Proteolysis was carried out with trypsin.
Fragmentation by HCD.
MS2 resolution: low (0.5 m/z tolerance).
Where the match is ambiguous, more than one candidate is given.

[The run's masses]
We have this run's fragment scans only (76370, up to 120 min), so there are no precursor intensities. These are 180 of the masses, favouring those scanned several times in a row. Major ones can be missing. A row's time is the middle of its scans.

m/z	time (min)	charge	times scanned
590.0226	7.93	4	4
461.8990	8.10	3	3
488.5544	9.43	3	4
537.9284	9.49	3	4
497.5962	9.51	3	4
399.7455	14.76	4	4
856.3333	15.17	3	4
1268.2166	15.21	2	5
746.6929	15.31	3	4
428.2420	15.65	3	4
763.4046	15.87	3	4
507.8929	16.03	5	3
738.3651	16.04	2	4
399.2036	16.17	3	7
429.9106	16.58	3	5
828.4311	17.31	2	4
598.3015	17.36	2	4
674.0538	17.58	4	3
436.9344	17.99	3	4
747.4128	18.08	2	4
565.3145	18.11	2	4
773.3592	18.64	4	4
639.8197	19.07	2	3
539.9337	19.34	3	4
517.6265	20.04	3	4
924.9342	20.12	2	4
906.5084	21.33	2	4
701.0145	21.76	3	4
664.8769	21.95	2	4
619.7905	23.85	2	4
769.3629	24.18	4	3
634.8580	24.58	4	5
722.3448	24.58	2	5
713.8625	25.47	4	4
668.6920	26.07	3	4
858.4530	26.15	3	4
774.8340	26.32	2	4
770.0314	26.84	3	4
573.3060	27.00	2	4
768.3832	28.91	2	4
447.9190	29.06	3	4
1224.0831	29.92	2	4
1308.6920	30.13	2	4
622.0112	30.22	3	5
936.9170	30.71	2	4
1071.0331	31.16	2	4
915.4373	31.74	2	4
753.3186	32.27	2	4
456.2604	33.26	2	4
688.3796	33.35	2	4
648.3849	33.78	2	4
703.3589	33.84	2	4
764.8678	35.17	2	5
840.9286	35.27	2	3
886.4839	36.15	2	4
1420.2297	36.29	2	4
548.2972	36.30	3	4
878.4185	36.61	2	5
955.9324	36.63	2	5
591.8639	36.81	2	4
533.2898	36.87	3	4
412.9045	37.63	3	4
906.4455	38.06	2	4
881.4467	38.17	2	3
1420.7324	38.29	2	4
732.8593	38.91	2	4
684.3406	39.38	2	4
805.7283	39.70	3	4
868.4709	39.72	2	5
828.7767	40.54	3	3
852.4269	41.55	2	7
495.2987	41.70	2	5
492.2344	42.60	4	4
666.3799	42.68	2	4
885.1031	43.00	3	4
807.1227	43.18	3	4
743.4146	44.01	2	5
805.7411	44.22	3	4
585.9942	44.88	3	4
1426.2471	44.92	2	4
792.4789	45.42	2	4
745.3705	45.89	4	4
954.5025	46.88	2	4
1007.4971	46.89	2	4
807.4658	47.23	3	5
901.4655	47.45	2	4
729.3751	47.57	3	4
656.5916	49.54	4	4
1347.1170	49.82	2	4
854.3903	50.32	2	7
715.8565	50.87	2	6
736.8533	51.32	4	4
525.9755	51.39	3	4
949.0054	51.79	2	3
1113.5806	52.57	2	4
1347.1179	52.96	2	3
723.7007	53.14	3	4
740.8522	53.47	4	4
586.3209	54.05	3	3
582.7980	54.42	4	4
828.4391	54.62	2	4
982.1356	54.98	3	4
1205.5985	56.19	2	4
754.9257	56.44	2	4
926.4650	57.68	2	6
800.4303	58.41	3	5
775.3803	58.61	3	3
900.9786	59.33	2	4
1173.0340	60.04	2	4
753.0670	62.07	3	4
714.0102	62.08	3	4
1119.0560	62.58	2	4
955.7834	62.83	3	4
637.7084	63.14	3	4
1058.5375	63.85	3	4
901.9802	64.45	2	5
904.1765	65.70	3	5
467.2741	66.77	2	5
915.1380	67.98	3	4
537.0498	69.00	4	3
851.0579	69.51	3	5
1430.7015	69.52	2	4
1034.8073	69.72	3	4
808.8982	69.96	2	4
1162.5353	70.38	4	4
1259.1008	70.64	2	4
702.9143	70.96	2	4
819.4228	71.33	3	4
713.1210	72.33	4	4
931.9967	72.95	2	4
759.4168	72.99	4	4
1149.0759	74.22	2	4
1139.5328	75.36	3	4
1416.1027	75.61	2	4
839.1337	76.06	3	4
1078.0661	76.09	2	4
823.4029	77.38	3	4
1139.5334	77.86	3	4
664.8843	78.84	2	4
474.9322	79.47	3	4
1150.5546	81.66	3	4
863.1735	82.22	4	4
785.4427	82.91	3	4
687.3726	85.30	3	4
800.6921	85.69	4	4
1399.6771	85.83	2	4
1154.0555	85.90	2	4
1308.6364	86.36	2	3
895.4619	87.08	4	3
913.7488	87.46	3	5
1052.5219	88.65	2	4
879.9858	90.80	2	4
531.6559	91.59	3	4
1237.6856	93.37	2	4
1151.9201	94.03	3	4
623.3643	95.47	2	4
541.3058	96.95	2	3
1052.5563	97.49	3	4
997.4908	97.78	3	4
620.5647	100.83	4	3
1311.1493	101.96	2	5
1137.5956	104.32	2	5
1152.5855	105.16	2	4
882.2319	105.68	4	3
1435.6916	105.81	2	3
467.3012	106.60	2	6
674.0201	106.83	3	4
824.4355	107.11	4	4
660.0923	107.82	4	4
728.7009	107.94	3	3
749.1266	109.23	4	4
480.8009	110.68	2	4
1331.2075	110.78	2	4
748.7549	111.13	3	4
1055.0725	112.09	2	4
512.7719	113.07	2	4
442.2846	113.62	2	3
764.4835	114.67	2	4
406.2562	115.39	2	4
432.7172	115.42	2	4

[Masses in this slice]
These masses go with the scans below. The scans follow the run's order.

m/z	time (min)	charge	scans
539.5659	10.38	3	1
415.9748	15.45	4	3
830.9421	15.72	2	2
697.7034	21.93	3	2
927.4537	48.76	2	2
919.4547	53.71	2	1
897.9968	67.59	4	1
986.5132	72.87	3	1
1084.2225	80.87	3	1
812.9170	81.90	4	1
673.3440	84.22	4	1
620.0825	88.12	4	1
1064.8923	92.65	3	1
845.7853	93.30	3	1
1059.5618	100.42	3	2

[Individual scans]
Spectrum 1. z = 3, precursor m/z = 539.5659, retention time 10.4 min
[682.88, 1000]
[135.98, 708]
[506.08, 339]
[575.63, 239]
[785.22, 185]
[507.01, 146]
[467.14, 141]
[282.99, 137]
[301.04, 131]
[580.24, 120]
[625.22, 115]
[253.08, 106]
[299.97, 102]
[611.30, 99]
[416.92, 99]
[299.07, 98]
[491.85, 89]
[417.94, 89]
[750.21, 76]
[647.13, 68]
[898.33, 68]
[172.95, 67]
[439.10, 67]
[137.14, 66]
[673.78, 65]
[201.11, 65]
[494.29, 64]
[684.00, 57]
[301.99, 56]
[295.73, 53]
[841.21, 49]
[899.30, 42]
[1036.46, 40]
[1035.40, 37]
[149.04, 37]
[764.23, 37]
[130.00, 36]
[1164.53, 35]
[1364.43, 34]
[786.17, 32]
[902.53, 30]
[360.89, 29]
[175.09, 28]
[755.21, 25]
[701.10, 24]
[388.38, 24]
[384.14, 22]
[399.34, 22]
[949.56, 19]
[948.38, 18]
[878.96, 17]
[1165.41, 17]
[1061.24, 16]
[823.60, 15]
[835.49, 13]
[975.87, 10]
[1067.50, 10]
Peak labels:
y2: 253.08
b2: 201.11
b5: 580.24
b8: 841.21
b10: 1035.40
b12 2+: 625.22
b13: 1364.43
b13 2+: 682.88
b13-H2O 2+: 673.78
a2: 172.95
y4 or b4: 467.14
y11 2+ or b11 2+: 575.63
immonium Y: 135.98
Suggested sequence: AEEHISSSHGDVDYA, almost certain

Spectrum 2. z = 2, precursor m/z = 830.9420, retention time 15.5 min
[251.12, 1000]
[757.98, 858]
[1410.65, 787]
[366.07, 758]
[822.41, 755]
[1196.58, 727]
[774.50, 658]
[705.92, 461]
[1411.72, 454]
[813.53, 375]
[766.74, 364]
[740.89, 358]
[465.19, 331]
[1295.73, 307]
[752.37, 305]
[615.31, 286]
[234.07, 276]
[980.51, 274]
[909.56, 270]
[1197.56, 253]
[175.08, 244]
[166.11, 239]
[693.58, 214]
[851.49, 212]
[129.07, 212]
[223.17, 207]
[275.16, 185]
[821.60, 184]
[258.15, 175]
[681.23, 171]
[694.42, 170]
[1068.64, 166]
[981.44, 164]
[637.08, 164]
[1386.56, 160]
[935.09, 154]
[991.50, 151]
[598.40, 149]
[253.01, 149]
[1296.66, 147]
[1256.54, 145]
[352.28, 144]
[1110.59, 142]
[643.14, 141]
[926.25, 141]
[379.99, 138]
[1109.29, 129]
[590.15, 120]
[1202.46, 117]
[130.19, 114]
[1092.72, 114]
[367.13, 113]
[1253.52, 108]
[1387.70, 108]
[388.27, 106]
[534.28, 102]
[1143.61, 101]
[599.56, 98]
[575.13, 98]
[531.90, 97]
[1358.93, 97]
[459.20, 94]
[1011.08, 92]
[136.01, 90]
Peak labels:
y2: 275.16
y3: 388.27
y4: 459.20
y5: 615.31
y6: 752.37
y7: 851.49
y8: 980.51
y10: 1196.58
y11: 1295.73
y12: 1410.65
y12 2+: 705.92
y13 2+: 774.50
b2: 251.12
b3: 366.07
b4: 465.19
b6: 681.23
b10: 1202.46
b12: 1386.56
b13 2+: 757.98
y1-H2O: 129.07
y2-NH3: 258.15
b5-H2O: 534.28
b11-NH3: 1256.54
a2: 223.17
b3 isotope: 367.13
y8 isotope: 981.44
y10 isotope: 1197.56
y11 isotope: 1296.66
b12 isotope: 1387.70
y12 isotope: 1411.72
Suggested sequence: LHDVSEEVHRALQK, almost certain

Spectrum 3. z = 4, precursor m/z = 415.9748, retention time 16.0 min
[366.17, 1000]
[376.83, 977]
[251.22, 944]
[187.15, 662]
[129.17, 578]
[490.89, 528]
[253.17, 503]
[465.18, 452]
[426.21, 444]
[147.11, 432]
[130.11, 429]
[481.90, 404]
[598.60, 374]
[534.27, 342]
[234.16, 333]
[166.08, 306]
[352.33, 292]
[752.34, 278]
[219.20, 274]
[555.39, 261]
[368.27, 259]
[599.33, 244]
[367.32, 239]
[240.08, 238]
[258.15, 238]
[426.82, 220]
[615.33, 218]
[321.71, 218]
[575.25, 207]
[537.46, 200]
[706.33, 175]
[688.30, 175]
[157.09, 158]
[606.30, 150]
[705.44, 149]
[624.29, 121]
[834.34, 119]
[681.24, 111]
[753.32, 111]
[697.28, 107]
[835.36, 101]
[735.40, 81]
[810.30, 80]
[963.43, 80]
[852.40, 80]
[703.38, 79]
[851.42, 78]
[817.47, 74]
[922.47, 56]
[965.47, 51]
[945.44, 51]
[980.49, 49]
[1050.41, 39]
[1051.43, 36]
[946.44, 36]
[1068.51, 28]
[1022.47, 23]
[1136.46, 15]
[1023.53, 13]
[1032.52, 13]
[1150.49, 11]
Same neutral mass as scan 2, at another charge and at about the same time. The peaks in common include that scan's b3, b4, b6, y5, y6, y7, y8 and y12 2+.
Peak labels:
y1: 147.11
y5: 615.33
y6: 752.34
y6 2+: 376.83
y7: 851.42
y7 2+: 426.21
y8: 980.49
y8 2+: 490.89
y9 2+: 555.39
y10 2+: 598.60
y12 2+: 706.33
b2: 251.22
b3: 366.17
b4: 465.18
b6: 681.24
b7: 810.30
y1-H2O: 129.17
y2-NH3: 258.15
y6-NH3: 735.40
b5-H2O: 534.27
b3 isotope: 367.32
y6 isotope: 753.32
Suggested sequence: LHDVSEEVHRALQK, almost certain

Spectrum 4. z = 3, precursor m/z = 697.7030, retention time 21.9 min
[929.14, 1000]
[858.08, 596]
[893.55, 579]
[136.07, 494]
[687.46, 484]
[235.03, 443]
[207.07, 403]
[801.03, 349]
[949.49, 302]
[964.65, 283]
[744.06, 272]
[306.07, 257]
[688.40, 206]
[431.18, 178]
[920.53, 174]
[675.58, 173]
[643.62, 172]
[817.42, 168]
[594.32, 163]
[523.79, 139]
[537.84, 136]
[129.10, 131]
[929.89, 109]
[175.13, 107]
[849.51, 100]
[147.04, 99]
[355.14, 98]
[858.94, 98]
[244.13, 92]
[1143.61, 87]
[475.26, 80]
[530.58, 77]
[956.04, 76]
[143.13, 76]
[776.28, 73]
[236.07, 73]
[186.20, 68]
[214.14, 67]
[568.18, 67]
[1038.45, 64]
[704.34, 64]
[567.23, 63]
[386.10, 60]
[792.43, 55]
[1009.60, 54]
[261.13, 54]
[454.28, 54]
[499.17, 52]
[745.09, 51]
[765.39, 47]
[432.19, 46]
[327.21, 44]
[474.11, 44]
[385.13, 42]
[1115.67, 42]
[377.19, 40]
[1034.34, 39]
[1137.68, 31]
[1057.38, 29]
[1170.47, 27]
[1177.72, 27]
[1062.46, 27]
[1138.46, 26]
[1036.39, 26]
Peak labels:
y1: 175.13
y3: 431.18
y10 2+: 594.32
y12 2+: 687.46
y13 2+: 744.06
y14 2+: 801.03
y15 2+: 858.08
y16 2+: 893.55
y17 2+: 929.14
y18 2+: 964.65
b2: 235.03
b3: 306.07
b4: 377.19
b5-NH3: 474.11
a2: 207.07
y9 2+ or b11 2+: 537.84
y18 3+ or y11 2+: 643.62
immonium Y: 136.07
y3 isotope: 432.19
Suggested sequence: YAAANNLSVIGATK[Acetyl]EDKQR, about even

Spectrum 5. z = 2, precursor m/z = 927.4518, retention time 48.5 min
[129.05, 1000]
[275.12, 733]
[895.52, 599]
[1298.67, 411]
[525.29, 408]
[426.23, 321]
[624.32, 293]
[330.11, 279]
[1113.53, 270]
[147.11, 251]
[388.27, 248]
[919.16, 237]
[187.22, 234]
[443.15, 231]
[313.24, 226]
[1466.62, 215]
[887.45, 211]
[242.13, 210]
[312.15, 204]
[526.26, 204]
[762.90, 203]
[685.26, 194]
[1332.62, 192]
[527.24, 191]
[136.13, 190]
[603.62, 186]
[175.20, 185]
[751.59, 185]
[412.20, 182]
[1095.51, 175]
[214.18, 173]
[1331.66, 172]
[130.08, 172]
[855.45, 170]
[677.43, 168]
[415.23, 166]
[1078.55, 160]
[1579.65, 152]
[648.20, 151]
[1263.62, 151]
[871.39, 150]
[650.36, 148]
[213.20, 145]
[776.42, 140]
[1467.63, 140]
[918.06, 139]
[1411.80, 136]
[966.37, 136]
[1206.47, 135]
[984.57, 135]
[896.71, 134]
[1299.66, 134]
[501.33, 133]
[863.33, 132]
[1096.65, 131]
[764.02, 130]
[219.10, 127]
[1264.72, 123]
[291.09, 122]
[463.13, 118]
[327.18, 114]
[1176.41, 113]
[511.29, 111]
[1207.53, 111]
Peak labels:
y1: 147.11
y2: 275.12
y3: 388.27
y4: 501.33
y9: 1078.55
y11: 1263.62
b2: 219.10
b4: 463.13
b6: 648.20
b7: 776.42
b8: 863.33
b12 2+: 677.43
b13: 1466.62
b14: 1579.65
y1-H2O: 129.05
b11 or y10: 1206.47
y11 isotope: 1264.72
b13 isotope: 1467.63
Suggested sequence: AM[Oxidation]DEQGKSLDDFLIKQ, almost certain

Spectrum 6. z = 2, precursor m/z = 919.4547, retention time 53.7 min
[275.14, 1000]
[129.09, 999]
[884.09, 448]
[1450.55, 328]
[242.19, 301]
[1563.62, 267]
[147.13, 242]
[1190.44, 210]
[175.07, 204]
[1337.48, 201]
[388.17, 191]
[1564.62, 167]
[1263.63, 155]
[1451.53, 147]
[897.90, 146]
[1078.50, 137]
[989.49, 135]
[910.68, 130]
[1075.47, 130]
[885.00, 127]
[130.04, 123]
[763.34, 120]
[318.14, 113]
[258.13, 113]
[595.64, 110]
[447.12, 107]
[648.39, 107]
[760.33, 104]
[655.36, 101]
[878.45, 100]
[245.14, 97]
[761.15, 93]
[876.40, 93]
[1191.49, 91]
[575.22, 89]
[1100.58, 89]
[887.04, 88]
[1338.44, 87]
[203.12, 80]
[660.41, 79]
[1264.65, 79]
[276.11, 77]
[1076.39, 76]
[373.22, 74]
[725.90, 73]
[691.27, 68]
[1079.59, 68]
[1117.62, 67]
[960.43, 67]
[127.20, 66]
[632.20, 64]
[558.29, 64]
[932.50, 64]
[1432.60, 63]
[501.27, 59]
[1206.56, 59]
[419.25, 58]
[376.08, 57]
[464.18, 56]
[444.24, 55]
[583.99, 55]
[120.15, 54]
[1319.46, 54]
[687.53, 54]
Relative to scan 5, this peptide measures about 15.99 Da lighter. The peaks in common include scan 5's y1, y2, y3, y4, y9 and y11. Shifted by that mass: that scan's b2 to 203.12, b4 to 447.12, b6 to 632.20, b7 to 760.33, b13 to 1450.55.
Peak labels:
y1: 147.13
y2: 275.14
y3: 388.17
y4: 501.27
y5: 648.39
y6: 763.34
y7: 878.45
y9: 1078.50
y10: 1206.56
y11: 1263.63
y15 2+: 884.09
b2: 203.12
b3: 318.14
b4: 447.12
b5: 575.22
b6: 632.20
b7: 760.33
b9: 960.43
b10: 1075.47
b11: 1190.44
b11 2+: 595.64
b12: 1337.48
b13: 1450.55
b13 2+: 725.90
b14: 1563.62
y1-H2O: 129.09
y2-NH3: 258.13
y12-H2O 2+: 687.53
b5-NH3: 558.29
b12-H2O: 1319.46
b13-H2O: 1432.60
a2: 175.07
prec-H2O 2+: 910.68
immonium F: 120.15
b10 isotope: 1076.39
y9 isotope: 1079.59
b11 isotope: 1191.49
y11 isotope: 1264.65
b12 isotope: 1338.44
b13 isotope: 1451.53
b14 isotope: 1564.62
Suggested sequence: AMDEQGKSLDDFLIKQ, almost certain

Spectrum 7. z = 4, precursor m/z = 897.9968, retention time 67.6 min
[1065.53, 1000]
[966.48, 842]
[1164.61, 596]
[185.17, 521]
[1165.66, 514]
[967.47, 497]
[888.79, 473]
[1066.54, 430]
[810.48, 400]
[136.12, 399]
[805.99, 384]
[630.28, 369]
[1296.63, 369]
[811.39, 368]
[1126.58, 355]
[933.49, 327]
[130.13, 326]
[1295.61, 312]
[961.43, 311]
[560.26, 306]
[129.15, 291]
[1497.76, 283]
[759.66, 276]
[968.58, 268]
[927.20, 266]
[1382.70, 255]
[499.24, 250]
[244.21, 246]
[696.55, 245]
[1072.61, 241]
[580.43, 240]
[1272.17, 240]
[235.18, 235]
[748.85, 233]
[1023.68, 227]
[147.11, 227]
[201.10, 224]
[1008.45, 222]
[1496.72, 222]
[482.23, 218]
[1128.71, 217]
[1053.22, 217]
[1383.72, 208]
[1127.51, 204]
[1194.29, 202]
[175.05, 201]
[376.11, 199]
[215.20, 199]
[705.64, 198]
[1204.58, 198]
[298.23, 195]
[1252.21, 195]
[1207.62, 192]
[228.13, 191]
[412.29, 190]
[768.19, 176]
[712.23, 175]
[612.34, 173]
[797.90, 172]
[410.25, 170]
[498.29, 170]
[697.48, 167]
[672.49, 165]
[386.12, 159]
Peak labels: -
Suggested sequence: no confident match

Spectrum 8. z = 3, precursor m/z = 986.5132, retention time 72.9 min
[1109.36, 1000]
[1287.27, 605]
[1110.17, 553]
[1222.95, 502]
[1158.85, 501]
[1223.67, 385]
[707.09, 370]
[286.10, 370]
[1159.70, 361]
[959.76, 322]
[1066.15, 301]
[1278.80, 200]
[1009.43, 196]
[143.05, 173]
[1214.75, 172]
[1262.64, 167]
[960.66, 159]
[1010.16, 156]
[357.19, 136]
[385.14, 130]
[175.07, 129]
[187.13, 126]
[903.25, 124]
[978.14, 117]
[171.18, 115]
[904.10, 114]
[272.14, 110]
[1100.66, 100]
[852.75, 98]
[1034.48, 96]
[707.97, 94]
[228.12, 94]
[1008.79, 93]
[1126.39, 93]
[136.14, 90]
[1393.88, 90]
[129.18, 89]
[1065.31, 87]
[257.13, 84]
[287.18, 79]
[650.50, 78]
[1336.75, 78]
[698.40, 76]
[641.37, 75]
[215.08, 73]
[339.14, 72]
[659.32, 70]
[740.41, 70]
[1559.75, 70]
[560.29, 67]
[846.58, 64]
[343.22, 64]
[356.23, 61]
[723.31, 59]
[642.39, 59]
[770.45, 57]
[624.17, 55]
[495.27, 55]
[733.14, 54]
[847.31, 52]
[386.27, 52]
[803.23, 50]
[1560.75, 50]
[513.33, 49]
Peak labels:
y1: 175.07
y13 2+: 846.58
y14 2+: 903.25
y15 2+: 959.76
y16 2+: 1009.43
y17 2+: 1066.15
y18 2+: 1109.36
y19 2+: 1158.85
y20 2+: 1222.95
y21 2+: 1287.27
y22 2+: 1336.75
b2: 171.18
b3: 286.10
b4: 385.14
b5: 513.33
b5 2+: 257.13
b6: 641.37
b7: 740.41
y18-H2O 2+: 1100.66
b5-H2O: 495.27
b6-NH3: 624.17
b7-NH3: 723.31
a2: 143.05
a4: 357.19
immonium Y: 136.14
Suggested sequence: GIDVQQVSLVINYDLPTN[Deamidated]RENYIHR, about even; alternatively GIDVQQVSLVINYDLPTNREN[Deamidated]YIHR, less likely; alternatively GIDVQQVSLVIN[Deamidated]YDLPTNRENYIHR, less likely
The peaks do not settle the modification site.

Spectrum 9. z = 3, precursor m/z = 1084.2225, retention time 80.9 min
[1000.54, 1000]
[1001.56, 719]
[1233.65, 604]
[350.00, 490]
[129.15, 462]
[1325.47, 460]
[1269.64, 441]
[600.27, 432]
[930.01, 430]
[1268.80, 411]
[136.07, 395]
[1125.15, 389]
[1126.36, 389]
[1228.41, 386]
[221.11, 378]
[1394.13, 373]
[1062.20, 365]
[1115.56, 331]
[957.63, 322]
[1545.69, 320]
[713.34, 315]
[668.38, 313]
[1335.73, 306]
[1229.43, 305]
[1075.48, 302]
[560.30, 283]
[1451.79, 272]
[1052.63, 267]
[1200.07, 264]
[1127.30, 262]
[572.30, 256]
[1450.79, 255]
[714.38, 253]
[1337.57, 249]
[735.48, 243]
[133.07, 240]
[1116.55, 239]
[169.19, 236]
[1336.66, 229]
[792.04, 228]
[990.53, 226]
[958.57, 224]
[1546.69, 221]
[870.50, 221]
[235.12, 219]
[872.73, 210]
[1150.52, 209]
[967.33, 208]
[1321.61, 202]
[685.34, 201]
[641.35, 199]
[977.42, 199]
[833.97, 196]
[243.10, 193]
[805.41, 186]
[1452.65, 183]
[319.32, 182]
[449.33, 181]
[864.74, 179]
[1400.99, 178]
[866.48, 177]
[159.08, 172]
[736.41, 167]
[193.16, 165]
Peak labels:
y6: 641.35
y9: 1000.54
y10: 1115.56
y12: 1335.73
y15 2+: 833.97
y23 2+: 1268.80
y24 2+: 1325.47
y25 2+: 1394.13
y26 3+: 967.33
b2: 221.11
b3: 350.00
b5: 600.27
b6: 713.34
b13 2+: 735.48
b14 2+: 792.04
b17 2+: 957.63
b20 2+: 1125.15
y1-H2O: 129.15
y2-NH3: 243.10
b13-H2O: 1451.79
a2: 193.16
a5: 572.30
a6: 685.34
b18-NH3 2+ or b18-H2O 2+: 977.42
immonium Y: 136.07
y9 isotope: 1001.56
y10 isotope: 1116.55
y12 isotope: 1336.66
b13-H2O isotope: 1452.65
Suggested sequence: GYEIHISDEALKLLSEN[Deamidated]GYDPVYGARPLK selected as M+2, highly likely

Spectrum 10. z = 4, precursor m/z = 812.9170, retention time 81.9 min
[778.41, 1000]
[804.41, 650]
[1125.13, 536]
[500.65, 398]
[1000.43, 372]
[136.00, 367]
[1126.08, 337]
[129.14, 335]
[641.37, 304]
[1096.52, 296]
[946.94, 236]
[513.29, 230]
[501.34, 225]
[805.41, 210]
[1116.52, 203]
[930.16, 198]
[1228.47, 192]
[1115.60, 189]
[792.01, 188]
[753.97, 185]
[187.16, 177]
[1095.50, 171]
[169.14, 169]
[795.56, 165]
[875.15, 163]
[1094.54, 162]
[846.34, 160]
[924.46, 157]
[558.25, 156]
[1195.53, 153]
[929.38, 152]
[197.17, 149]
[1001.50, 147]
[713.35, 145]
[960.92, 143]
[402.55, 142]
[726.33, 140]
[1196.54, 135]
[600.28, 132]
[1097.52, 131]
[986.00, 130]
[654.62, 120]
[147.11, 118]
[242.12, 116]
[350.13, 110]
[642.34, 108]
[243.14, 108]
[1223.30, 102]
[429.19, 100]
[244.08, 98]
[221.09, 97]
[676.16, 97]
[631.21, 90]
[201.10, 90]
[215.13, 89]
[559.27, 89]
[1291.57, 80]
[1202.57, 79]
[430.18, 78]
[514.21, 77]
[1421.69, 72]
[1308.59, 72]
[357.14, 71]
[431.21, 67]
Peak labels:
y1: 147.11
y4: 513.29
y6: 641.37
y7: 804.41
y9: 1000.43
y9 2+: 500.65
y10: 1115.60
y17 2+: 946.94
y23 3+: 846.34
b2: 221.09
b3: 350.13
b5: 600.28
b6: 713.35
b11: 1228.47
b14 2+: 792.01
b18 2+: 986.00
b20 2+: 1125.13
b22 2+: 1223.30
y1-H2O: 129.14
y2-H2O: 242.12
b10 2+ or y10 2+: 558.25
b20-NH3 2+ or b20-H2O 2+: 1116.52
immonium Y: 136.00
y4 isotope: 514.21
y6 isotope: 642.34
y7 isotope: 805.41
y9 isotope: 1001.50
Suggested sequence: GYEIHISDEALKLLSEN[Deamidated]GYDPVYGARPLK, more likely than not

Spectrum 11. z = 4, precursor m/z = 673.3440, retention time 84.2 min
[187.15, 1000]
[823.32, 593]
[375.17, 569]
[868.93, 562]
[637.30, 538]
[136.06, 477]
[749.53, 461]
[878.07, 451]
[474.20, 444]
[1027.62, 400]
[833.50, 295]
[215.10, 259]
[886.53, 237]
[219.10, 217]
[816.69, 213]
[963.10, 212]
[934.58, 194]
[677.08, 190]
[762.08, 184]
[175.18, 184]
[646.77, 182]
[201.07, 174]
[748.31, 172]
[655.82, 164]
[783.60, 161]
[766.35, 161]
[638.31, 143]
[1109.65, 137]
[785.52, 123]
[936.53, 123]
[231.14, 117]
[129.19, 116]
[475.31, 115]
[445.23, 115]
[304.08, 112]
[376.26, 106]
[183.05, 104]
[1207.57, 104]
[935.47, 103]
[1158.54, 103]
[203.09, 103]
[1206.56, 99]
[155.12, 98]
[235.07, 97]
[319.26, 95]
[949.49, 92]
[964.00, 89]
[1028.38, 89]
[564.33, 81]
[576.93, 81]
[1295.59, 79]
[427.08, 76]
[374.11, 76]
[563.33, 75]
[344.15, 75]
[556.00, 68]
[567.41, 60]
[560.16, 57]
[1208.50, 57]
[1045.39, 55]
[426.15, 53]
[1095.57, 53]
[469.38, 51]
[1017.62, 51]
Peak labels:
y1: 175.18
y2: 304.08
y3: 375.17
y4: 474.20
y5: 637.30
y5 2+: 319.26
y6: 766.35
y7: 823.32
y8: 936.53
y20 3+: 749.53
b2: 215.10
b4: 445.23
b9: 1045.39
b12 2+: 677.08
b16 2+: 878.07
b17 2+: 934.58
b18 2+: 963.10
b19 2+: 1027.62
y6-H2O: 748.31
b4-H2O: 427.08
b16-H2O 2+: 868.93
a2: 187.15
b10 or b21 2+: 1158.54
immonium Y: 136.06
y3 isotope: 376.26
y4 isotope: 475.31
y5 isotope: 638.31
Suggested sequence: TIDDPRFSIIHGPFSALGEYVAER, almost certain

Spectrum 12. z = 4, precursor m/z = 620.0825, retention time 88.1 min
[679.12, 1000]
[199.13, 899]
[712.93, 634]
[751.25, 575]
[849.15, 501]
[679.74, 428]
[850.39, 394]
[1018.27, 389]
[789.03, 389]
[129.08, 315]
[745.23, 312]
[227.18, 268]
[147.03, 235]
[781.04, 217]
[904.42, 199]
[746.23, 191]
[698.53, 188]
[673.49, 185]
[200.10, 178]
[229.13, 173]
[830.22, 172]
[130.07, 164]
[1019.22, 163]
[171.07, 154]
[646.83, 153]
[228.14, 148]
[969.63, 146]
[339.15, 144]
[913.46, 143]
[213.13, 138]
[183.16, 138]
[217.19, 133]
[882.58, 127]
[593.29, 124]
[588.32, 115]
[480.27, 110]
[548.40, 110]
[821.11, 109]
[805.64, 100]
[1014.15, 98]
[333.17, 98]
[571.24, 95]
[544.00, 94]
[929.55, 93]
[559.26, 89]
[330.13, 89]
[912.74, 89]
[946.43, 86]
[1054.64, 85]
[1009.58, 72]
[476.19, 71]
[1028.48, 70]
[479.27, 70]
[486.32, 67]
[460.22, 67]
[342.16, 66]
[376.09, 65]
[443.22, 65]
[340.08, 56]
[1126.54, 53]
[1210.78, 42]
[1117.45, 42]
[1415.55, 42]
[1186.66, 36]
Peak labels:
y1: 147.03
y3: 333.17
y4: 480.27
y5: 593.29
y10: 1210.78
y11 2+: 679.74
y14 2+: 849.15
y15 2+: 913.46
y16 2+: 969.63
y16 3+: 646.83
y17 2+: 1018.27
y18 3+: 712.93
y19 2+: 1126.54
y19 3+: 751.25
y20 3+: 789.03
b2: 227.18
b3: 342.16
b4: 443.22
b8 2+: 460.22
y1-H2O: 129.08
y2-NH3: 229.13
a2: 199.13
Suggested sequence: ILDTPLQHSDFFNVKELFSVK, almost certain

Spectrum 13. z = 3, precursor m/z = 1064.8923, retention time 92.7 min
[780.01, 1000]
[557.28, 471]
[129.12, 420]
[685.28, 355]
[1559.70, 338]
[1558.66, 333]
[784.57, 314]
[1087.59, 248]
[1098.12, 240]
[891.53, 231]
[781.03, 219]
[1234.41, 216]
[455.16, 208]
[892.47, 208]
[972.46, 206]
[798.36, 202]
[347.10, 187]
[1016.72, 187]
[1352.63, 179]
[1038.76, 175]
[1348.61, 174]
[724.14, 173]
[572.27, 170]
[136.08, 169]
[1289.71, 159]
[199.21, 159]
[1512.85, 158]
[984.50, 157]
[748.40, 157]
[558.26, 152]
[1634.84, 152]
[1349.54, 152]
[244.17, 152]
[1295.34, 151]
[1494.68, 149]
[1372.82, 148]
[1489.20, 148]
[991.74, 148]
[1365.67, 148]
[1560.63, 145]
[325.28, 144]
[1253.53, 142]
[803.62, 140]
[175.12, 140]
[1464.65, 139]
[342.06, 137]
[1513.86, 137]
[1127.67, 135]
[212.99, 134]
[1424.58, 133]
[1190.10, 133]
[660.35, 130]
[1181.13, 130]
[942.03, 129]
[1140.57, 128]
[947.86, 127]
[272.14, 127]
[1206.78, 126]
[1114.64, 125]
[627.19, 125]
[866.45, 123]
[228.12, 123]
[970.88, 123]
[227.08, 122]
Peak labels:
y1: 175.12
y3: 347.10
y5: 557.28
y6: 685.28
y9: 972.46
y10: 1087.59
y11: 1234.41
y14: 1558.66
y14 2+: 780.01
y18 2+: 970.88
b2: 227.08
b6: 798.36
b11: 1365.67
b12: 1464.65
b14: 1634.84
b15 2+: 866.45
b21 2+: 1190.10
y2-H2O: 228.12
y21-H2O 2+: 1140.57
b21-H2O 2+: 1181.13
y12 or b11-NH3: 1348.61
y5 isotope: 558.26
y14 isotope: 1559.70
Suggested sequence: LLKEWQPDEIIVGLPLNM[Oxidation]DGTEQPLTAR, almost certain

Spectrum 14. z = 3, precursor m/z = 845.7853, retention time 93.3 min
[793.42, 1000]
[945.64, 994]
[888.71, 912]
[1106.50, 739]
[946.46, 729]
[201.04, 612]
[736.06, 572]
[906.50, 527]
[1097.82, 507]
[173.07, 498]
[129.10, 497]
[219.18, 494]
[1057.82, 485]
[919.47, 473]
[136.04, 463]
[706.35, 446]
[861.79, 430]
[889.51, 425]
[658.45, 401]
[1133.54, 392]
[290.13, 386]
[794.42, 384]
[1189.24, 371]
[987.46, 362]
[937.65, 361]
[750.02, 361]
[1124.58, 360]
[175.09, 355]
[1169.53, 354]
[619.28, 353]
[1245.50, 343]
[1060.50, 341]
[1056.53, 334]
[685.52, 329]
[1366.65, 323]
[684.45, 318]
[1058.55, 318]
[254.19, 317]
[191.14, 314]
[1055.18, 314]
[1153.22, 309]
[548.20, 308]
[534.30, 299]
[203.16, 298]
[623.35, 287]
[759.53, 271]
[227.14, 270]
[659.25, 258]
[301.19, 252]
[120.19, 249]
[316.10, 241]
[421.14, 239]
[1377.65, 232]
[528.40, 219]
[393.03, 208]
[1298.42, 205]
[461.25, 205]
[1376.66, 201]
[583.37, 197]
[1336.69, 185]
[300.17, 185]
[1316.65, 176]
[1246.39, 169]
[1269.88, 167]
Peak labels:
y4: 461.25
y5: 548.20
y6: 619.28
y7: 706.35
y8: 793.42
y9: 906.50
y11: 1106.50
y21 2+: 1058.55
b2: 201.04
b4: 421.14
b12 2+: 623.35
b13: 1316.65
y1-H2O: 129.10
a2: 173.07
immonium Y: 136.04
y8 isotope: 794.42
Suggested sequence: AEGYALAGRLDQAISLLSSASSQVK, almost certain

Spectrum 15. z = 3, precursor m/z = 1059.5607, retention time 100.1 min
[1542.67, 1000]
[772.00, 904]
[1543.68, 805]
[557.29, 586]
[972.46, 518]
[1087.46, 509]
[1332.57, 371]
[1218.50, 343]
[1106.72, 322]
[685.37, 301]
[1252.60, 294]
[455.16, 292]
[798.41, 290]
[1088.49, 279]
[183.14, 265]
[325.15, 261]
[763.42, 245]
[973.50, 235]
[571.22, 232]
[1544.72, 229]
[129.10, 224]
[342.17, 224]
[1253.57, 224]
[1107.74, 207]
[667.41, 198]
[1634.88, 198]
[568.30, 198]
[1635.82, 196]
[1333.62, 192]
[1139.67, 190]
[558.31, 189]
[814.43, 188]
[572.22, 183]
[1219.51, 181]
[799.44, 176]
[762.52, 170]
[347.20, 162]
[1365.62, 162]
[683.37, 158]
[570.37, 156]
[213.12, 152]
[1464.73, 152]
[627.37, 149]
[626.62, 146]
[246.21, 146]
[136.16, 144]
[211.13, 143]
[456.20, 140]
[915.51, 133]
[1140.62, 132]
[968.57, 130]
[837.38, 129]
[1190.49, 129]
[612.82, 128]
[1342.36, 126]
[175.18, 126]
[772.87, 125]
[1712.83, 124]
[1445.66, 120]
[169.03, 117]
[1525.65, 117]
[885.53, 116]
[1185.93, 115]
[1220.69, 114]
Compared with scan 13, this peptide measures about 15.99 Da lighter. Shared peaks include scan 13's b12, b14, y1, y3, y5, y6, y9 and y10. Moved by the same mass, divided by the ion's charge: scan 13's y11 to 1218.50, y14 to 1542.67, y14 2+ to 772.00.
Peak labels:
y1: 175.18
y2: 246.21
y3: 347.20
y5: 557.29
y6: 685.37
y7: 814.43
y8: 915.51
y9: 972.46
y10: 1087.46
y11: 1218.50
y12: 1332.57
y13: 1445.66
y14: 1542.67
y14 2+: 772.00
y16: 1712.83
y22 2+: 1190.49
b6: 798.41
b9: 1139.67
b9 2+: 570.37
b10: 1252.60
b11: 1365.62
b11 2+: 683.37
b12: 1464.73
b14: 1634.88
y14-NH3: 1525.65
y5 isotope: 558.31
b6 isotope: 799.44
y9 isotope: 973.50
y10 isotope: 1088.49
b9 isotope: 1140.62
y11 isotope: 1219.51
b10 isotope: 1253.57
y12 isotope: 1333.62
y14 isotope: 1543.68
b14 isotope: 1635.82
Suggested sequence: LLKEWQPDEIIVGLPLNMDGTEQPLTAR, almost certain

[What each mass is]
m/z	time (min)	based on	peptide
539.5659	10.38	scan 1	AEEHISSSHGDVDYA
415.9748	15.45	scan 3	LHDVSEEVHRALQK
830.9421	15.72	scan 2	LHDVSEEVHRALQK
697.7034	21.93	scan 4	YAAANNLSVIGATK[Acetyl]EDKQR (only a guess)
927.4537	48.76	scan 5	AM[Oxidation]DEQGKSLDDFLIKQ
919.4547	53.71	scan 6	AMDEQGKSLDDFLIKQ
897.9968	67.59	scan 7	unassigned
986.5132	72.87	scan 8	GIDVQQVSLVINYDLPTN[Deamidated]RENYIHR (site uncertain)
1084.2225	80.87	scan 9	GYEIHISDEALKLLSEN[Deamidated]GYDPVYGARPLK selected as M+2
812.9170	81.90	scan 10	GYEIHISDEALKLLSEN[Deamidated]GYDPVYGARPLK (uncertain)
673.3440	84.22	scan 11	TIDDPRFSIIHGPFSALGEYVAER
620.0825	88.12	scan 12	ILDTPLQHSDFFNVKELFSVK
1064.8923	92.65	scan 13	LLKEWQPDEIIVGLPLNM[Oxidation]DGTEQPLTAR
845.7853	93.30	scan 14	AEGYALAGRLDQAISLLSSASSQVK
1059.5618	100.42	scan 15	LLKEWQPDEIIVGLPLNMDGTEQPLTAR